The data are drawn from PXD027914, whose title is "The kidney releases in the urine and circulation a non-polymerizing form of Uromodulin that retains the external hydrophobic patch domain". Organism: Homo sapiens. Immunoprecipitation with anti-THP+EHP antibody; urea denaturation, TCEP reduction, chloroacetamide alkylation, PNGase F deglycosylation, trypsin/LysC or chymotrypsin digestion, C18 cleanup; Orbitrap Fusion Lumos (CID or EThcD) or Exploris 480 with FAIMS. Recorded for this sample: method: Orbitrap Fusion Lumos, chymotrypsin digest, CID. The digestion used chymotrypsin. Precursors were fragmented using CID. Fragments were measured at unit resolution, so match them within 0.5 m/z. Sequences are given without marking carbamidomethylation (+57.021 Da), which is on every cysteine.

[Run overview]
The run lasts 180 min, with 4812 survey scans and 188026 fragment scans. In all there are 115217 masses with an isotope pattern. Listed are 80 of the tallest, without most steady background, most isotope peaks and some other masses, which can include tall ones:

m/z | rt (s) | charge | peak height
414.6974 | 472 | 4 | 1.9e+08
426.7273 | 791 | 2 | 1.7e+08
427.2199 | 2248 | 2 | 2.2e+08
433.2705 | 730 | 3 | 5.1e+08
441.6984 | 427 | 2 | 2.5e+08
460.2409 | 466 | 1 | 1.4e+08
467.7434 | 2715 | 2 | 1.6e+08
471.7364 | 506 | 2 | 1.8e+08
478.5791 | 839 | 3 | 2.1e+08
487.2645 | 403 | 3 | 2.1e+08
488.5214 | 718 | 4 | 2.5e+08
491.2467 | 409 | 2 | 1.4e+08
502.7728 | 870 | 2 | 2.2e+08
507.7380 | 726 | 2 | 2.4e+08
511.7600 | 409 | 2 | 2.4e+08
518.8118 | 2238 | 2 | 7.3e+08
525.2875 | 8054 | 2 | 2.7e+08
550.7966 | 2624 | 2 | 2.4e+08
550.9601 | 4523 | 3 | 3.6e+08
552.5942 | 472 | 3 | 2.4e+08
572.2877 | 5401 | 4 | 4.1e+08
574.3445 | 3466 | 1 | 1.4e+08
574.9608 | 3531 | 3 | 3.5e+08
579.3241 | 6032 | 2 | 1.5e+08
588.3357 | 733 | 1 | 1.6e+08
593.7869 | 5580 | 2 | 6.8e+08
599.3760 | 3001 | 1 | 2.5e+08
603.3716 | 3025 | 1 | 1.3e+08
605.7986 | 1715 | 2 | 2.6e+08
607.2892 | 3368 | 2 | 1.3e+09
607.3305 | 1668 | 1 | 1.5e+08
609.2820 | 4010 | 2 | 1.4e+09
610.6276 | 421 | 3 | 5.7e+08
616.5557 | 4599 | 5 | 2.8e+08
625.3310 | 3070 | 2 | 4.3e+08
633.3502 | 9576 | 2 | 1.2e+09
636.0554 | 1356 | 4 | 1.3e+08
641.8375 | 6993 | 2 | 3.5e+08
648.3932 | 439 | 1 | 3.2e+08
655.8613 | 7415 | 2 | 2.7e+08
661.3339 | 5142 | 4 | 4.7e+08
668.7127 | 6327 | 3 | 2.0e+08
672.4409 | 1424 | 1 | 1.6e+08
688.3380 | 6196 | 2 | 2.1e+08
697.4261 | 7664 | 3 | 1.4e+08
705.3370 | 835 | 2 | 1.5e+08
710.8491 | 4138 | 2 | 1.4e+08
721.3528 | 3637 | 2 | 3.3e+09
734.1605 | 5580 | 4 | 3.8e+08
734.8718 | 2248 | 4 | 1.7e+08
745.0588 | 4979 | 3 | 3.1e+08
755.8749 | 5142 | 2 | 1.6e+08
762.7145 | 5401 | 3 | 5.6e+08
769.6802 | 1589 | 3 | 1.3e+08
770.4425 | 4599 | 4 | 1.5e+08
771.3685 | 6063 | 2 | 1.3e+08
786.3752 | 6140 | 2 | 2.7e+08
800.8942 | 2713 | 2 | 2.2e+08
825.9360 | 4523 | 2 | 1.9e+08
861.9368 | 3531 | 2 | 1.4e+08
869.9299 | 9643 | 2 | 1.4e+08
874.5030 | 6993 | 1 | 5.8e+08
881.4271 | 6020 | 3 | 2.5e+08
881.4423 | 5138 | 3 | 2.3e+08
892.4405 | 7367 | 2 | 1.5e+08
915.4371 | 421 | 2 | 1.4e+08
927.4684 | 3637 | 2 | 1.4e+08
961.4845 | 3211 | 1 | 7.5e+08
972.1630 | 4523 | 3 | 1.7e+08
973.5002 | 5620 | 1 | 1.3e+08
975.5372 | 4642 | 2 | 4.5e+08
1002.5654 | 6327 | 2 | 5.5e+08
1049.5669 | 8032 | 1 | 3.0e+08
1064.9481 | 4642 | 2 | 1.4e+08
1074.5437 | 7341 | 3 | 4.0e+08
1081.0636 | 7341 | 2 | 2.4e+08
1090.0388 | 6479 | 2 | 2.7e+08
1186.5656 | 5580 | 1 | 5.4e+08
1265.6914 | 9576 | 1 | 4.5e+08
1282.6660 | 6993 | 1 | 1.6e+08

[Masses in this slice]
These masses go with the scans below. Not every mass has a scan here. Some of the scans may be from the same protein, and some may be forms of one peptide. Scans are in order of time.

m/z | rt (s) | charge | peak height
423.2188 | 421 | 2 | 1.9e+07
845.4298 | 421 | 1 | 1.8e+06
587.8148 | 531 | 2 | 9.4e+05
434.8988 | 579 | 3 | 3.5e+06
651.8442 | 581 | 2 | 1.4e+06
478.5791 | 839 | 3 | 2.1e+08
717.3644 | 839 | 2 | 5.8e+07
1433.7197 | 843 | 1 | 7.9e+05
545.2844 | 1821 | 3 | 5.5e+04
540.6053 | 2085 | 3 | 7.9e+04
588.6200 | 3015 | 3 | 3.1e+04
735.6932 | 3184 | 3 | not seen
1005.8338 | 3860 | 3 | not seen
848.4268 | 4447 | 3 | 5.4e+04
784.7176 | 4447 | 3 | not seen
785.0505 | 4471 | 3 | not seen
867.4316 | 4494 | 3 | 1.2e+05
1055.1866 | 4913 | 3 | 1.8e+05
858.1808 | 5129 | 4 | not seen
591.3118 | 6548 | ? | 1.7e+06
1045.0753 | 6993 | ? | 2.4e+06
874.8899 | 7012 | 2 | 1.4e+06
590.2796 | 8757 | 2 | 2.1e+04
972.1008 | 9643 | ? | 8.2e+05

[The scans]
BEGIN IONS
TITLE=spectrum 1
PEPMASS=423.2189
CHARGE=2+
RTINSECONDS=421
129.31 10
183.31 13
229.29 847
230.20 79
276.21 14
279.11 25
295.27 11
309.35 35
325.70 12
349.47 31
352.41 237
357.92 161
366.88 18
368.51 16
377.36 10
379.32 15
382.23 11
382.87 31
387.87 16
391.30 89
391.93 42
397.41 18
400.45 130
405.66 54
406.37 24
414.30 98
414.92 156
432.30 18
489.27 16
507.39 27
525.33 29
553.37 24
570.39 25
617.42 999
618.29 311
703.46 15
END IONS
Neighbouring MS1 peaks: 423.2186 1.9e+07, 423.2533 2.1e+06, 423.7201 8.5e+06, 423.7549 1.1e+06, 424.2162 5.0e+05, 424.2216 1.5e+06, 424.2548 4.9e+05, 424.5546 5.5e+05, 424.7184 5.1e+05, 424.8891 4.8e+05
Best match: M[Oxidation]QRGQPL (confidence 99%)
Assignments:
ion	m/z
y2	229.29
b5++	309.35
b6++	357.92
b4	489.27
y5-NH3	553.37
y5	570.39
b5	617.42
b5 isotope	618.29

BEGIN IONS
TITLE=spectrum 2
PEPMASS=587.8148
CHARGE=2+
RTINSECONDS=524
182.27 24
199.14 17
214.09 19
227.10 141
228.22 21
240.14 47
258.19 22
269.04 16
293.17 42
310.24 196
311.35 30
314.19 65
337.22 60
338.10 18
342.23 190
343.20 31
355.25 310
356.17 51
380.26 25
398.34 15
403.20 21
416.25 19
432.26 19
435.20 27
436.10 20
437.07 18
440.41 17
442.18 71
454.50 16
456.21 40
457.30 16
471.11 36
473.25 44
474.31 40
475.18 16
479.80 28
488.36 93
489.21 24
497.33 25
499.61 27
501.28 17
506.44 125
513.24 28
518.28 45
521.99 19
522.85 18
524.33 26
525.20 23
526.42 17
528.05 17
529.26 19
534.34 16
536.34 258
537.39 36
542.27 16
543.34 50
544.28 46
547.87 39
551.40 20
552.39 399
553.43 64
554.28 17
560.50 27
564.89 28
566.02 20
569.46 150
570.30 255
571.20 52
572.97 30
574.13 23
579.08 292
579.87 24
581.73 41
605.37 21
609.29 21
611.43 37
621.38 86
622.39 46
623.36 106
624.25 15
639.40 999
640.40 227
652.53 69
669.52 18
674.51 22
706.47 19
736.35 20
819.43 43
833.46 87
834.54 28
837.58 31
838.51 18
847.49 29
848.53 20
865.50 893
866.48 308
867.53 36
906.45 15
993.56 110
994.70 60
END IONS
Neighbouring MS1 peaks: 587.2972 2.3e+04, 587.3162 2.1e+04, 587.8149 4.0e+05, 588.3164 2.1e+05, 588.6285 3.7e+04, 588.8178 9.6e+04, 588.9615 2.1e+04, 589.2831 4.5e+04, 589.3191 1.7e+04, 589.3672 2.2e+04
Best match: RGQPLSPEKY (confidence 99%)
Assignments:
ion	m/z
y1	182.27
y2-NH3	293.17
y2	310.24
a3	314.19
b3	342.23
b9-H2O++	488.36
y4-H2O	518.28
a5	524.33
y4	536.34
y4 isotope	537.39
b5	552.39
b5 isotope	553.43
parent-H2O++	579.08
y5-H2O	605.37
a6	611.43
b6-H2O	621.38
y5	623.36
y5 isotope	624.25
b6	639.40
b6 isotope	640.40
y7	833.46
y7 isotope	834.54
b8-H2O	847.49
b8	865.50
b8 isotope	866.48
b9	993.56
b9 isotope	994.70

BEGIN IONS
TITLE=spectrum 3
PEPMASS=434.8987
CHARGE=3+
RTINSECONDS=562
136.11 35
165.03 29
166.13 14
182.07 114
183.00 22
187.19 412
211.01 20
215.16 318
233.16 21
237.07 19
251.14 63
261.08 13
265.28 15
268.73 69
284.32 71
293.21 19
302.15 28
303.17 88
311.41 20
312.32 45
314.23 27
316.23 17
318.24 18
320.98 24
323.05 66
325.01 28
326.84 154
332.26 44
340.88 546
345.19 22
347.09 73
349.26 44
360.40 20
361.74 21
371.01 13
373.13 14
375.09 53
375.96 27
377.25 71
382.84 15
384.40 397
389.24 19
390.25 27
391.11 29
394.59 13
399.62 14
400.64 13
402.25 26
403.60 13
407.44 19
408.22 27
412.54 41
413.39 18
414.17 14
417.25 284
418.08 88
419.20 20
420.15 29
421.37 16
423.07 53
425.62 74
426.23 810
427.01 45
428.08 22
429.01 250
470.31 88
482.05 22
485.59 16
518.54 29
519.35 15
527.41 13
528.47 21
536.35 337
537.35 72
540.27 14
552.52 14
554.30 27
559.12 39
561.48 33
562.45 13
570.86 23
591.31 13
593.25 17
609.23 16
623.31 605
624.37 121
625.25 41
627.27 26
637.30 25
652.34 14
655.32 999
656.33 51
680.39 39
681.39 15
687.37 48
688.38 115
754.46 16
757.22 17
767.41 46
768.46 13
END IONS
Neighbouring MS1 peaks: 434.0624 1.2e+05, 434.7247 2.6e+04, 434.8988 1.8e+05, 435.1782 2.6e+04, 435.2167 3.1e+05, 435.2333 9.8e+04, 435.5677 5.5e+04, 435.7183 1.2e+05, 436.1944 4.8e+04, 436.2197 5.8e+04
Against scan 2, this peptide measures about 128.06 Da heavier. The peaks in common include scan 2's y1, y4 and y5. Shifted by that mass: scan 2's b3 to 470.31 (b4 here), b5 to 680.39 (b6 here), b6 to 767.41 (b7 here).
Best match: QRGQPLSPEKY (confidence 99%)
Assignments:
ion	m/z
imm. Y	136.11
y1	182.07
y5-H2O++	303.17
a3	314.23
b6++	340.88
b7++	384.40
y7++	417.25
parent-H2O+++	429.01
b4	470.31
y4	536.35
y4 isotope	537.35
y5	623.31
y5 isotope	624.37
b6	680.39
b6 isotope	681.39
b7	767.41
b7 isotope	768.46

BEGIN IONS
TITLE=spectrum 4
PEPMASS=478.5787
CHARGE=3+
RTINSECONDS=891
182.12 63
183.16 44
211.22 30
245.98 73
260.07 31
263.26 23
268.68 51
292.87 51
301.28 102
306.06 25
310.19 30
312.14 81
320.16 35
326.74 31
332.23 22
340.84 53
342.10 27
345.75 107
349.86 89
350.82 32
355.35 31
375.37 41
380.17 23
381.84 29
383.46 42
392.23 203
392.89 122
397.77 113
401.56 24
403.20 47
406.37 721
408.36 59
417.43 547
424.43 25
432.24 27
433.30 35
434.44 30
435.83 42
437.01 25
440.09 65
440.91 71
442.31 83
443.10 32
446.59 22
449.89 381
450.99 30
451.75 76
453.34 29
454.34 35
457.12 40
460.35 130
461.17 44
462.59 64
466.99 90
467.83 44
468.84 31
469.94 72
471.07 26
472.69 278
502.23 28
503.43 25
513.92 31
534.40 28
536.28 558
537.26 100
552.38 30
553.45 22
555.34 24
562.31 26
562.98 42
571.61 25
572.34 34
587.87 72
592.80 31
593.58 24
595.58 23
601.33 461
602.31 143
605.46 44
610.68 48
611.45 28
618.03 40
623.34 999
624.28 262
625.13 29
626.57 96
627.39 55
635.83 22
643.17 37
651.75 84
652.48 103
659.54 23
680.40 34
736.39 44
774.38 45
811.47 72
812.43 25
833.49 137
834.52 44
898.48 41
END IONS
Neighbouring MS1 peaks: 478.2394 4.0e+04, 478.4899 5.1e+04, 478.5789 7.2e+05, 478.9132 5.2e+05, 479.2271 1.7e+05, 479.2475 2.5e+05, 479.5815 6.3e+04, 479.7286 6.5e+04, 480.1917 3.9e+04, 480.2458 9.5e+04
Against scan 3, this peptide measures about 131.04 Da heavier. Shared peaks include scan 3's y1, y4, y5 and y7++. Shifted by that mass, divided by the ion's charge: scan 3's b4 to 601.33 (b5 here), b6 to 811.47 (b7 here), b6++ to 406.37 (b7++ here), b7 to 898.48 (b8 here), b7++ to 449.89 (b8++ here).
Best match: MQRGQPLSPEKY (confidence 99%)
Assignments:
ion	m/z
y1	182.12
b2	260.07
b5++	301.28
y2	310.19
y5++	312.14
b6++	349.86
b7++	406.37
y7++	417.43
b8++	449.89
y4	536.28
y4 isotope	537.26
b5	601.33
b5 isotope	602.31
y5	623.34
y5 isotope	624.28
y11++	651.75
y6	736.39
b7	811.47
b7 isotope	812.43
y7	833.49
y7 isotope	834.52
b8	898.48

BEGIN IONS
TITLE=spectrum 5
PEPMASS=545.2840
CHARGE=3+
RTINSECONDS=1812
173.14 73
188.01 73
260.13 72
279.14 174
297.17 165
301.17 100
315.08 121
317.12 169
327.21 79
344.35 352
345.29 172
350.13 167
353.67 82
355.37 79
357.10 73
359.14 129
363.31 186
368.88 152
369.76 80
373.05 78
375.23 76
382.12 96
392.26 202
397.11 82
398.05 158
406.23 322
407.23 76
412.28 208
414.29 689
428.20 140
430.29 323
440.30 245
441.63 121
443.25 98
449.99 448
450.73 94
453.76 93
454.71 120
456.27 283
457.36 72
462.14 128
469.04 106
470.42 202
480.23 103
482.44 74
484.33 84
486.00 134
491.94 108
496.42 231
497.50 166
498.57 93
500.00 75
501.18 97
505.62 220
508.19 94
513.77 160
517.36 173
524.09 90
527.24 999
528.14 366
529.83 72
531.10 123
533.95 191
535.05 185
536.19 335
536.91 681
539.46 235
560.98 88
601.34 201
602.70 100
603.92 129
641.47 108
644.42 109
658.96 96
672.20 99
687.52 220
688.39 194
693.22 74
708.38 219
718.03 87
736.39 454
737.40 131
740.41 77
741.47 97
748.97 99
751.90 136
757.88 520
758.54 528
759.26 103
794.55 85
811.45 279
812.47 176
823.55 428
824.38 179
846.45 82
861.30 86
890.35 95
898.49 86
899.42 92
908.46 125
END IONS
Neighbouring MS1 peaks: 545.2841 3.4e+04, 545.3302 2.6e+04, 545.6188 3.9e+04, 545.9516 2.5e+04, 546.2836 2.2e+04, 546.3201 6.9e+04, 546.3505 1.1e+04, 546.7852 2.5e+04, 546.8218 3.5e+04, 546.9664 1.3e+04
Compared with scan 4, this peptide measures about 200.12 Da heavier. Recurring here: scan 4's b2, b5, b7, b7++, b8 and b8++. Moved by the same mass, divided by the ion's charge: scan 4's y1 to 382.12 (y3 here), y4 to 736.39 (y6 here), y5 to 823.55 (y7 here), y5++ to 412.28 (y7++ here), y7++ to 517.36 (y9++ here).
Best match: MQRGQPLSPEKYVT (confidence 99%)
Assignments:
ion	m/z
b2	260.13
y3	382.12
b7++	406.23
y7++	412.28
b8++	449.99
y8++	469.04
y9++	517.36
parent-H2O+++	539.46
b5	601.34
b12++	708.38
y6	736.39
y6 isotope	737.40
y13++	751.90
b13++	757.88
b7	811.45
b7 isotope	812.47
y7	823.55
y7 isotope	824.38
b8	898.49

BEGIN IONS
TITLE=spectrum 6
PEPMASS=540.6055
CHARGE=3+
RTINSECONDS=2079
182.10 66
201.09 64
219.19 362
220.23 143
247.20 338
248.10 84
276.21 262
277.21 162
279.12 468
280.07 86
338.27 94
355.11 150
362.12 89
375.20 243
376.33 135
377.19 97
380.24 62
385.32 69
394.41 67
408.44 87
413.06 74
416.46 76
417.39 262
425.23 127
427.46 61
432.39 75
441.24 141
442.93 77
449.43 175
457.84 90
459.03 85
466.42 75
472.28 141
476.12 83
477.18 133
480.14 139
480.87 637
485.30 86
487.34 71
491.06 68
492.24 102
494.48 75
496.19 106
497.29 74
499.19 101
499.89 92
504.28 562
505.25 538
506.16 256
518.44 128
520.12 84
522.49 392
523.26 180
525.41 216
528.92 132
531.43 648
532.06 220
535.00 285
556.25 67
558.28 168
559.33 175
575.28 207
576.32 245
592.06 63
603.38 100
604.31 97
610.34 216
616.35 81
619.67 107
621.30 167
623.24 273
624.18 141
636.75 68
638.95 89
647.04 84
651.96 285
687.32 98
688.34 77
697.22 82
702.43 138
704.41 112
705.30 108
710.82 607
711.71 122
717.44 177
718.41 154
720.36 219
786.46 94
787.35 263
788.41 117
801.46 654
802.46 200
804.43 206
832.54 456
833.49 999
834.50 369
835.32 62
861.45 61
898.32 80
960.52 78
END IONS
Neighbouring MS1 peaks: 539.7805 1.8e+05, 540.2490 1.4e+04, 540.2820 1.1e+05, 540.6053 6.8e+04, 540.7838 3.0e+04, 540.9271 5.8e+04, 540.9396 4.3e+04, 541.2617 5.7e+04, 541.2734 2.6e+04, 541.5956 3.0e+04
Relative to scan 4, this peptide measures about 186.08 Da heavier. Recurring here: that scan's y1, y5, y7, y7++ and y11++. Shifted by that mass, divided by the ion's charge: scan 4's b5 to 787.35 (b6 here), b5++ to 394.41 (b6++ here), b6++ to 442.93 (b7++ here), b7++ to 499.19 (b8++ here).
Best match: WMQRGQPLSPEKY (confidence 99%)
Assignments:
ion	m/z
y1	182.10
b6-H2O++	385.32
b6++	394.41
y7++	417.39
b7++	442.93
b8++	499.19
y5	623.24
y5 isotope	624.18
y11++	651.96
b12-H2O++	710.82
y12++	717.44
b6	787.35
b6 isotope	788.41
y7	833.49
y7 isotope	834.50

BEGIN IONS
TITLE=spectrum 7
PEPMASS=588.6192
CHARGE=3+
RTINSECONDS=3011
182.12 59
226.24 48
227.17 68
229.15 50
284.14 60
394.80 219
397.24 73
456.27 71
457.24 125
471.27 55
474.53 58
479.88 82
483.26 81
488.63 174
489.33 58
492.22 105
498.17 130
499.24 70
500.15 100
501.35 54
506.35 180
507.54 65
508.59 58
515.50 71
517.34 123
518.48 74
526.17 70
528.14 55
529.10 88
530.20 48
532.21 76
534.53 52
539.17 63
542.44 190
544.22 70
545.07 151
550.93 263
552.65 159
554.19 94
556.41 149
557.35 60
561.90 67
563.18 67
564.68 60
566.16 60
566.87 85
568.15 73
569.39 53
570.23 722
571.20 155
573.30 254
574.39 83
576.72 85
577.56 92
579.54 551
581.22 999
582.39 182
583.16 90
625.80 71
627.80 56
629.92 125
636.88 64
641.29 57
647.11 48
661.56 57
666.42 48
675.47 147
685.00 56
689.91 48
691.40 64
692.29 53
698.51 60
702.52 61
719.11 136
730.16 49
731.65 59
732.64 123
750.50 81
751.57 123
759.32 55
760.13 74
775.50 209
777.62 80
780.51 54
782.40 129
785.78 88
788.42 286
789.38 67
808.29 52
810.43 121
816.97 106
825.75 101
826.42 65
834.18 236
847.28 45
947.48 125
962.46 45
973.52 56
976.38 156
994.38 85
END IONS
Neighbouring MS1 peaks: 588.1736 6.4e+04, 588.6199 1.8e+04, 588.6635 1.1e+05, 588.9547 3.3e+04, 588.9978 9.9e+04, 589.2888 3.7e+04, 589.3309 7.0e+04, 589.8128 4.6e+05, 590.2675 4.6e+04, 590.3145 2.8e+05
Best match: YVTSAPMPEPQAPGRY (confidence 90%)
Assignments:
ion	m/z
y1	182.12
b9-H2O++	479.88
b9++	488.63
y4	492.22
y5	563.18
y10++	573.30
y6	691.40
b7	750.50
y14++	751.57
y7	788.42
y7 isotope	789.38
b8	847.28
b9	976.38

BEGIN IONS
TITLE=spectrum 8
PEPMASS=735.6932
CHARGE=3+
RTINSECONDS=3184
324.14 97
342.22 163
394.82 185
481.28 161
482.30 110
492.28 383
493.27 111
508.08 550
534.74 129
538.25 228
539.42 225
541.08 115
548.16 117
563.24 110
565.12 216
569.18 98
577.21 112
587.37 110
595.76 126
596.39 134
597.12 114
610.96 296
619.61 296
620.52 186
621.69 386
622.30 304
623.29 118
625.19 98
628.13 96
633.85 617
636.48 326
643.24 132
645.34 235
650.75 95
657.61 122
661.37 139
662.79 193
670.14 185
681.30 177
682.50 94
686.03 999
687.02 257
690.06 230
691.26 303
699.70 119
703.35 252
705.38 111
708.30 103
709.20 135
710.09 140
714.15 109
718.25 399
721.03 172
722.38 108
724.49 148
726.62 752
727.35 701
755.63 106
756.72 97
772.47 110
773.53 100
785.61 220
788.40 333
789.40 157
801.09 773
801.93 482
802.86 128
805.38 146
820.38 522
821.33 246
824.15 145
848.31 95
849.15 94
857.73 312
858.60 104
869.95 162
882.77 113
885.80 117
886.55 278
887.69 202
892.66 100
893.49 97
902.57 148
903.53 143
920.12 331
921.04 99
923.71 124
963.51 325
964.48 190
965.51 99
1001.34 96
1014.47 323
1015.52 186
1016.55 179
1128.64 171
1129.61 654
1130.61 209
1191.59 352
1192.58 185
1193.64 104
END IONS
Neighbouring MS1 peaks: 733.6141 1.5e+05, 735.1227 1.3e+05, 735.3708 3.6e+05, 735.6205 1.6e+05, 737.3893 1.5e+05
Compared with scan 7, this peptide measures about 441.22 Da heavier. Recurring here: scan 7's y4, y5, y6 and y7. Moved by the same mass: that scan's b7 to 1191.59 (b11 here).
Best match: SPEKYVTSAPMPEPQAPGRY (confidence 99%)
Assignments:
ion	m/z
y4	492.28
y4 isotope	493.27
y5	563.24
b11++	596.39
y11++	621.69
y12++	657.61
y6	691.26
y7	788.40
y7 isotope	789.40
y15++	801.09
b7	805.38
b16++	857.73
b9	963.51
b9 isotope	964.48
y9	1014.47
y9 isotope	1015.52
b11	1191.59
b11 isotope	1192.58

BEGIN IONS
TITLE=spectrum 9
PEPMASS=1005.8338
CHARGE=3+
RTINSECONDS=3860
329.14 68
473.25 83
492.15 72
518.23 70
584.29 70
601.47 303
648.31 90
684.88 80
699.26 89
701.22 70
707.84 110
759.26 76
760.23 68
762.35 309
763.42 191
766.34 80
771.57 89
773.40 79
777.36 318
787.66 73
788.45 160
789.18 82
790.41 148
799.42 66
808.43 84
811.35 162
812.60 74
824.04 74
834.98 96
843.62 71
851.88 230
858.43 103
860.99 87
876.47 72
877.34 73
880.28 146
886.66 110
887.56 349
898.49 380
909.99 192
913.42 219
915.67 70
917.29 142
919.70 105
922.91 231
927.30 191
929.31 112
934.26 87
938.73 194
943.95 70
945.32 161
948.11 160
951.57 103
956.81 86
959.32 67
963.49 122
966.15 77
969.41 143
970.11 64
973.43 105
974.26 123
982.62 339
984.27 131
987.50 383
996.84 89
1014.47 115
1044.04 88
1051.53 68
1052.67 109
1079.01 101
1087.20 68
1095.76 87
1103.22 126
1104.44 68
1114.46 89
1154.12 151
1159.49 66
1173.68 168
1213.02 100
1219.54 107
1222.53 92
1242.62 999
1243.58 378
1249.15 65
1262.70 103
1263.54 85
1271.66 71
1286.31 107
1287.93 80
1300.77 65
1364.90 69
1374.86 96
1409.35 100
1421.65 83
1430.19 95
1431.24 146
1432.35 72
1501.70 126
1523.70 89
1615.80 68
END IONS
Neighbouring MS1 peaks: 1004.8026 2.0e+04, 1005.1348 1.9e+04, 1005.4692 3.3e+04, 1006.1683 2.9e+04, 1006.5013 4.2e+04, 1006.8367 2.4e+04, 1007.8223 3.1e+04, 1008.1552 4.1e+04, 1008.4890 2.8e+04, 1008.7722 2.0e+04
Against scan 8, the neutral mass is about 810.42 Da heavier. Shared peaks include scan 8's y4, y7 and y9. Shifted by that mass, divided by the ion's charge: scan 8's b7 to 1615.80 (b14 here), b16++ to 1262.70 (b23++ here), y6 to 1501.70 (y14 here).
Best match: MQRGQPLSPEKYVTSAPMPEPQAPGRY (confidence 99%)
Assignments:
ion	m/z
b4	473.25
y4	492.15
b5-NH3	584.29
b5	601.47
y7	788.45
b14-H2O++	799.42
b14++	808.43
b7	811.35
b15++	851.88
b16++	887.56
b8	898.49
y25+++	919.70
y9	1014.47
y20++	1103.22
b20++	1114.46
b21-H2O++	1154.12
y21++	1159.49
y11	1242.62
y11 isotope	1243.58
b23++	1262.70
y24++	1300.77
y14	1501.70
b14	1615.80

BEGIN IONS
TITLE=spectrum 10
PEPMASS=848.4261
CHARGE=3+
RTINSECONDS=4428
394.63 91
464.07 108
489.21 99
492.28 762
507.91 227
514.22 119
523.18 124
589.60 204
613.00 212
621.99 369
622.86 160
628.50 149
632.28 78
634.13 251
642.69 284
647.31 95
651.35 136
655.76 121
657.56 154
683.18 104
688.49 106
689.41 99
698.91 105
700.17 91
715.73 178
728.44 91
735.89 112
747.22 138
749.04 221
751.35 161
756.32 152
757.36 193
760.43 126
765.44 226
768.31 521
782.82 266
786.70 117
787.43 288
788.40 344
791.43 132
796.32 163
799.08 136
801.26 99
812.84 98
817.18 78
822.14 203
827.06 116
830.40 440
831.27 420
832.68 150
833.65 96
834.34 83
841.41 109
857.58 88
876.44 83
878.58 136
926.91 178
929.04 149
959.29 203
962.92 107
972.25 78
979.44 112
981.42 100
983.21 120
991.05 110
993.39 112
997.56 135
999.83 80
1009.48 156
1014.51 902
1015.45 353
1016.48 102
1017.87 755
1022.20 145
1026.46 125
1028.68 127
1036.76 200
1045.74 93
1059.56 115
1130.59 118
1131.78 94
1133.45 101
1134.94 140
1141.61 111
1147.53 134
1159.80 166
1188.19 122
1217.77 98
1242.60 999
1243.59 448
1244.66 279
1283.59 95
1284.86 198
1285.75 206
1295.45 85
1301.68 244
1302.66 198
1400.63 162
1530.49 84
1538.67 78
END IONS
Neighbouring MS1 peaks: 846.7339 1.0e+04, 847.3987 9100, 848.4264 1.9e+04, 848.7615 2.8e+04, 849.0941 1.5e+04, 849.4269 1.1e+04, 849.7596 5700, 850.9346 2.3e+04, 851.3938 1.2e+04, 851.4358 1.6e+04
Relative to scan 8, this peptide measures about 338.20 Da heavier. Recurring here: scan 8's y4, y7, y9, y11++ and y12++. Moved by the same mass, divided by the ion's charge: that scan's b9 to 1301.68 (b12 here), b11++ to 765.44 (b14++ here), b16++ to 1026.46 (b19++ here).
Best match: QPLSPEKYVTSAPMPEPQAPGRY (confidence 99%)
Assignments:
ion	m/z
y4	492.28
y9++	507.91
y11++	621.99
b12++	651.35
y12++	657.56
y14++	751.35
b14++	765.44
y7	788.40
b16++	878.58
b17++	926.91
b18++	991.05
y9	1014.51
y9 isotope	1015.45
b19++	1026.46
y19++	1059.56
y21++	1159.80
y11	1242.60
y11 isotope	1243.59
b12	1301.68
b12 isotope	1302.66
y13	1400.63

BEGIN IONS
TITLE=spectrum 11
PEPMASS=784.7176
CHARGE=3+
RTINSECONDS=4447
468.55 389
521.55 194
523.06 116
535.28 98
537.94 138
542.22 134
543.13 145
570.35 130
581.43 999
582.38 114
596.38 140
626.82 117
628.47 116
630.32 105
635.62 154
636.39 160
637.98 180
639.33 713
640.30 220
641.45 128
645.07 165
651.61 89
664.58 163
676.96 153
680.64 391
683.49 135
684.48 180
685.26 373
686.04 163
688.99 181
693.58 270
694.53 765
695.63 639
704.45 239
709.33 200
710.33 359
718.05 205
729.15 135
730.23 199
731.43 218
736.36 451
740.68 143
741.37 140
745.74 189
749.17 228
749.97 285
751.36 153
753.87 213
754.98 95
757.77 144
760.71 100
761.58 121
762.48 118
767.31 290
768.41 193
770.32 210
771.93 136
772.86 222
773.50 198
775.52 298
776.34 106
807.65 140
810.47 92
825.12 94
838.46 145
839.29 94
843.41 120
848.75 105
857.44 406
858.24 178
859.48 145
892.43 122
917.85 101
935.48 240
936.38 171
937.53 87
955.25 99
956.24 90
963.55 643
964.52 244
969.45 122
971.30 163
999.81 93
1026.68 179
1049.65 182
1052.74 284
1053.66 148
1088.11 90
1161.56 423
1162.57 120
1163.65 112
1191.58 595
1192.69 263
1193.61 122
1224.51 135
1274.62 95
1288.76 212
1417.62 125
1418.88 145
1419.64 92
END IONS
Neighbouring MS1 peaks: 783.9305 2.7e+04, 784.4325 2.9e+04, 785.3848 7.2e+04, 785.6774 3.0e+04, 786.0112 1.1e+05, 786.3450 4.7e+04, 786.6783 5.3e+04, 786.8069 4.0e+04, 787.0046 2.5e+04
Compared with scan 8, the neutral mass is about 147.07 Da heavier. Recurring here: scan 8's b9, b11, b11++ and b16++. Moved by the same mass: scan 8's y4 to 639.33 (y5 here), y5 to 710.33 (y6 here), y6 to 838.46 (y7 here), y7 to 935.48 (y8 here), y9 to 1161.56 (y10 here).
Best match: SPEKYVTSAPMPEPQAPGRYF (confidence 99%)
Assignments:
ion	m/z
y8++	468.55
y4	542.22
y10++	581.43
b11++	596.38
y5	639.33
y5 isotope	640.30
b12++	645.07
y18+++	680.64
b6	704.45
b13++	709.33
y6	710.33
b14++	757.77
y15++	825.12
y7	838.46
y7 isotope	839.29
b16++	857.44
b8	892.43
y8	935.48
y8 isotope	936.38
b9	963.55
b9 isotope	964.52
y10	1161.56
y10 isotope	1162.57
b11	1191.58
b11 isotope	1192.69
b13	1417.62

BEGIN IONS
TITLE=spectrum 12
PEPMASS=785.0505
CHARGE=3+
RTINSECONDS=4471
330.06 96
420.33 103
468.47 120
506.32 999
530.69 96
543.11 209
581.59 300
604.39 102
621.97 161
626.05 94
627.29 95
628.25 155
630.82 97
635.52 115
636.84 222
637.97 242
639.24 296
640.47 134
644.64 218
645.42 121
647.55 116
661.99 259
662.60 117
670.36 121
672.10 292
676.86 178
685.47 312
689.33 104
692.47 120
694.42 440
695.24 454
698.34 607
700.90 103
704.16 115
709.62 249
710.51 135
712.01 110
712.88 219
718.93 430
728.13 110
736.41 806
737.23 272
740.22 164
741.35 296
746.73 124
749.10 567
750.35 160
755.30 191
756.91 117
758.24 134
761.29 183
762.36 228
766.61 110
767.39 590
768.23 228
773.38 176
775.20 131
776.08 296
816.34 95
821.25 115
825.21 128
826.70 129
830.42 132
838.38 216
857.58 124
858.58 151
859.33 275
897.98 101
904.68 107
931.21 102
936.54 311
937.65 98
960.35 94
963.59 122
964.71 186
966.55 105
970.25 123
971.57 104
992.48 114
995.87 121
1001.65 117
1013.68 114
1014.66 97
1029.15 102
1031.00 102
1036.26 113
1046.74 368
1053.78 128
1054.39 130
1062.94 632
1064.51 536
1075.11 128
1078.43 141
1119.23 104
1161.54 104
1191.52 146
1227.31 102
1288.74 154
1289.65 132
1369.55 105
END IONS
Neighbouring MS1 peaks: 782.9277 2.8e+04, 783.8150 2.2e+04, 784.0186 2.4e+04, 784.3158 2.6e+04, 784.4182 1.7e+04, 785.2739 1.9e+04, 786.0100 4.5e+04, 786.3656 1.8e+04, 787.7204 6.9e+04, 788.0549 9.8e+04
Best match: SPEKYVTSAPMPEPQAPGRYF selected as M+1 (confidence 90%)
Assignments:
ion	m/z
b10++	530.69
y10++	581.59
y5	639.24
y12++	695.24
b13++	709.62
b14-H2O++	749.10
y15++	825.21
y7	838.38
b16++	857.58
b9	963.59
y9	1064.51
y10	1161.54
b11	1191.52
b12	1288.74
b12 isotope	1289.65

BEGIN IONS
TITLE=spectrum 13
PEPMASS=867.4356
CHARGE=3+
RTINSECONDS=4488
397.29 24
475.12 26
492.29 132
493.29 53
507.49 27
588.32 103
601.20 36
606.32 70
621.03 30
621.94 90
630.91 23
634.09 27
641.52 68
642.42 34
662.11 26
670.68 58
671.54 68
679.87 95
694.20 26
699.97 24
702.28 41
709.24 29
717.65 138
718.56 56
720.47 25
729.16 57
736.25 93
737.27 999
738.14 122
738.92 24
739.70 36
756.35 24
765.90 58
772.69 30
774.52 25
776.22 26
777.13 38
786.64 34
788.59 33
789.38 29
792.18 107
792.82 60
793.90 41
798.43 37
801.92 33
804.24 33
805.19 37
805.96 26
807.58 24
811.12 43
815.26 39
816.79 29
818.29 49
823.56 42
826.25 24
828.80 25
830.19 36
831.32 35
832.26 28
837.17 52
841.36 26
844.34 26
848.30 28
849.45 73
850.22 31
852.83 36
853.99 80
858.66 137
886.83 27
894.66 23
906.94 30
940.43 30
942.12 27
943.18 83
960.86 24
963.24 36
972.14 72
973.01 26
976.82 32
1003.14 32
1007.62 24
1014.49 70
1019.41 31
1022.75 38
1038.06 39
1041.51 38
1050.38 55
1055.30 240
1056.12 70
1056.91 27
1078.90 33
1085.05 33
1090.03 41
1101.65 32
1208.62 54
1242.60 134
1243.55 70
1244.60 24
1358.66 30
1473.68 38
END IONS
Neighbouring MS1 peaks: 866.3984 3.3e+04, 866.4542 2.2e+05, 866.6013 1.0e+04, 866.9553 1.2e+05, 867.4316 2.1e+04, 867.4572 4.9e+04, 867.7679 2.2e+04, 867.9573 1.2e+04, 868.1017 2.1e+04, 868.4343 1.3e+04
Against scan 10, this peptide measures about 57.03 Da heavier. The peaks in common include scan 10's y4, y9, y11 and y11++. Moved by the same mass, divided by the ion's charge: that scan's b12 to 1358.66 (b13 here), b12++ to 679.87 (b13++ here), b19++ to 1055.30 (b20++ here).
Best match: GQPLSPEKYVTSAPMPEPQAPGRY (confidence 80%); else other (confidence 20%)
Assignments:
ion	m/z
y4	492.29
y4 isotope	493.29
y11++	621.94
b13++	679.87
b7	709.24
y15-H2O++	792.18
y9	1014.49
b20++	1055.30
y11	1242.60
y11 isotope	1243.55
b13	1358.66

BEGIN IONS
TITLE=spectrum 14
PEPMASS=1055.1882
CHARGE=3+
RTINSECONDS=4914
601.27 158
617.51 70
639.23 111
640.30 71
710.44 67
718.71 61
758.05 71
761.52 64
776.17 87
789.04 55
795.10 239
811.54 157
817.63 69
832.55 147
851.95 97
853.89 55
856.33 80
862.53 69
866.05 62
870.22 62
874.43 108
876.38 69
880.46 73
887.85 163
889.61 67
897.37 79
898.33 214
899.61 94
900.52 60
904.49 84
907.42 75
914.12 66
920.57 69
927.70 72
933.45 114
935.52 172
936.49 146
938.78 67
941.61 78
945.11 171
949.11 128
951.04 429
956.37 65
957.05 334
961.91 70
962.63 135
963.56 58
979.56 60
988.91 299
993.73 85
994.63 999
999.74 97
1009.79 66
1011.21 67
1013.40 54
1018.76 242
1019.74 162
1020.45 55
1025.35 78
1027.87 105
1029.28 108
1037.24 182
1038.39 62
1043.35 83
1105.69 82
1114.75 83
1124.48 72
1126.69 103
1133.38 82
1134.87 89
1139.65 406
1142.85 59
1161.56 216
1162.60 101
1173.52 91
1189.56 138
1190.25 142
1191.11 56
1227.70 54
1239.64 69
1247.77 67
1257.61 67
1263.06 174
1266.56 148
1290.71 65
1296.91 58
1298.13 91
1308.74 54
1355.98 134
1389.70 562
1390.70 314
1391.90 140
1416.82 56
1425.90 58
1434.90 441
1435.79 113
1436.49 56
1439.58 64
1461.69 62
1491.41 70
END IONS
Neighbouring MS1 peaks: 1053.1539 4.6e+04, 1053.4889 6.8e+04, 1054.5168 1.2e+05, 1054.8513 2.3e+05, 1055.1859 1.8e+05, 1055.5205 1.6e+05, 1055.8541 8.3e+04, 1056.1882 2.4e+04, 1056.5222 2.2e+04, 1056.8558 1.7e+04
Best match: MQRGQPLSPEKYVTSAPMPEPQAPGRYF selected as M+1 (confidence 70%); else MQRGQPLSPEKYVTSAPMPEPQ[Deamidated]APGRYF (confidence 30%)
The extra dalton could be deamidation or an isotope peak.
Assignments, assuming the first:
ion	m/z
b5	601.27
y5	639.23
y6	710.44
b7	811.54
b15++	851.95
y16++	874.43
b8-H2O	880.46
b8	898.33
y8	935.52
b20-H2O++	1105.69
b20++	1114.75
y20++	1133.38
y10	1161.56
y10 isotope	1162.60
y12	1389.70
y12 isotope	1390.70

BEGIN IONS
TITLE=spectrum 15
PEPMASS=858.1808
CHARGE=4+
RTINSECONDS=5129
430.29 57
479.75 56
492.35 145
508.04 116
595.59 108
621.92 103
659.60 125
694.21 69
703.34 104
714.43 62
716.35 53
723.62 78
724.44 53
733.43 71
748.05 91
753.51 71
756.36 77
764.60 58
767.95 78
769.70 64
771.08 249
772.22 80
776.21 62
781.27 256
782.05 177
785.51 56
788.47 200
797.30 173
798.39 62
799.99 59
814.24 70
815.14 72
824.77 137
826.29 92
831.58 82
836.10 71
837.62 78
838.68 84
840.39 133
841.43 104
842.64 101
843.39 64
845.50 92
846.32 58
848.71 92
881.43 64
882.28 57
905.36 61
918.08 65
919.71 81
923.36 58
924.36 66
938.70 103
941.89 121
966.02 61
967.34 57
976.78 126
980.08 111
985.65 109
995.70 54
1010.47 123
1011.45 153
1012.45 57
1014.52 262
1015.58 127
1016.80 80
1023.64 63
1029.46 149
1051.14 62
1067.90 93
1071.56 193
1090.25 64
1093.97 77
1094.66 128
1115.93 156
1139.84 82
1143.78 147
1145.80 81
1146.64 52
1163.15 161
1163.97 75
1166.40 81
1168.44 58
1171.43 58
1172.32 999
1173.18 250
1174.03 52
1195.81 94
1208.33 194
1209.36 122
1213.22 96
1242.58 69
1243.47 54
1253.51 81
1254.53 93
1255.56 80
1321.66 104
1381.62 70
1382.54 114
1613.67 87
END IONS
Best match: VQWMQRGQPLSPEKYVTSAPMPEPQAPGRY selected as M+1 (confidence 65%); else VQ[Deamidated]WMQRGQPLSPEKYVTSAPMPEPQAPGRY (confidence 10%); else VQWMQRGQ[Deamidated]PLSPEKYVTSAPMPEPQAPGRY (confidence 10%); else VQWMQ[Deamidated]RGQPLSPEKYVTSAPMPEPQAPGRY (confidence 5%)
The extra dalton could be deamidation or an isotope peak.
Assignments, assuming the first:
ion	m/z
y4	492.35
b8++ or y9++	508.04
y11++	621.92
y7	788.47
y23+++	848.71
y25+++	919.71
b26+++	980.08
y18++	1011.45
y9 or b8	1014.52
y10	1145.80
y10 isotope	1146.64
y22++ or b21++	1208.33
y11	1242.58
y11 isotope	1243.47

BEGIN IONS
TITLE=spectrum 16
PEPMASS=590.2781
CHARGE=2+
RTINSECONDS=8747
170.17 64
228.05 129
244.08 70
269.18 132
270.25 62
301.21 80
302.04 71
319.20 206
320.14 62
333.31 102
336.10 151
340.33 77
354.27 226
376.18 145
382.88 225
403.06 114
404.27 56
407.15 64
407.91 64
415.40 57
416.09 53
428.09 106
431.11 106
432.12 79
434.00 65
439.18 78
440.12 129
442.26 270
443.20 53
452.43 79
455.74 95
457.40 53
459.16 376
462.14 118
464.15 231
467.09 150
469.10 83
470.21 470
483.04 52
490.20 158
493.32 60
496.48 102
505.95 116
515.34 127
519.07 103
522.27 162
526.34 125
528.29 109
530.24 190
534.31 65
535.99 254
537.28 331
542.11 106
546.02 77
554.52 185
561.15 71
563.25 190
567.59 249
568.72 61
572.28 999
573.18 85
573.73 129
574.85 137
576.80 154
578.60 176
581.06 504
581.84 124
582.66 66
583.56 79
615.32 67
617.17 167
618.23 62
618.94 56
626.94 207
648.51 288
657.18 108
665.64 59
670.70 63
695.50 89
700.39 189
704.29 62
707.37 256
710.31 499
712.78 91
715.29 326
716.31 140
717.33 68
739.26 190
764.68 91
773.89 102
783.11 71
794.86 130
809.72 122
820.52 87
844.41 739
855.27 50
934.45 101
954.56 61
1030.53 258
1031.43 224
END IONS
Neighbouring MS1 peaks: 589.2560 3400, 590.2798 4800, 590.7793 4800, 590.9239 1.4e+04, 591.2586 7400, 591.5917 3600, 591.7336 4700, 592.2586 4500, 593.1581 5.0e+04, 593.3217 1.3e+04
Best match: SPADVFVQWM (confidence 99%)
Assignments:
ion	m/z
a3	228.05
y2	336.10
y3	464.15
b5	470.21
y4	563.25
parent-H2O++	581.06
y5	710.31
b8	844.41
b9	1030.53

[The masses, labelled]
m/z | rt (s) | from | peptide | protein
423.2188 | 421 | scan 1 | M[Oxidation]QRGQPL | IGHM
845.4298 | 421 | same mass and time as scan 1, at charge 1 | M[Oxidation]QRGQPL | IGHM
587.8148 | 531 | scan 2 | RGQPLSPEKY | IGHM
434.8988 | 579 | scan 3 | QRGQPLSPEKY | IGHM
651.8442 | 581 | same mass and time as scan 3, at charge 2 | QRGQPLSPEKY | IGHM
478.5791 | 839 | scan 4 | MQRGQPLSPEKY | IGHM
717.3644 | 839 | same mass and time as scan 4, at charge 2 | MQRGQPLSPEKY | IGHM
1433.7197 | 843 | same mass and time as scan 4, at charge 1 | MQRGQPLSPEKY | IGHM
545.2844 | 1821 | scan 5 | MQRGQPLSPEKYVT | IGHM
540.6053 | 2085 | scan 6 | WMQRGQPLSPEKY | IGHM
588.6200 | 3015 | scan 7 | YVTSAPMPEPQAPGRY | IGHM (or a close relative)
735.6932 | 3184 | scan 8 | SPEKYVTSAPMPEPQAPGRY | IGHM (or a close relative)
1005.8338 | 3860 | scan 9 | MQRGQPLSPEKYVTSAPMPEPQAPGRY | IGHM
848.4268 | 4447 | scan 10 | QPLSPEKYVTSAPMPEPQAPGRY | IGHM
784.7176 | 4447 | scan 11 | SPEKYVTSAPMPEPQAPGRYF | IGHM (or a close relative)
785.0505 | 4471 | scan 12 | SPEKYVTSAPMPEPQAPGRYF selected as M+1 | IGHM (or a close relative)
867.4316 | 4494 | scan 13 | GQPLSPEKYVTSAPMPEPQAPGRY (uncertain) | IGHM, if the peptide is right
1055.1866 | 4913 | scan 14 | MQRGQPLSPEKYVTSAPMPEPQAPGRYF selected as M+1 (uncertain) | IGHM
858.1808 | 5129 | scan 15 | VQWMQRGQPLSPEKYVTSAPMPEPQAPGRY selected as M+1 (uncertain) | IGHM
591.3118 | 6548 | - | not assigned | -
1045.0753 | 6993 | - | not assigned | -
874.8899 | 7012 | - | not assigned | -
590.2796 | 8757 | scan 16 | SPADVFVQWM | IGHM (or a close relative)
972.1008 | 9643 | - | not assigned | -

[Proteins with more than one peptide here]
- Scans 1, 2, 3, 4, 5, 6, 7, 8, 9, 10, 11, 12, 14, 15 and 16: 14 peptides of Immunoglobulin heavy constant mu (IGHM, P01871). These scans cover residues 357-393 of its 474 residues. 4 of the peptides could also come from a close relative. Scan 13 may belong here too.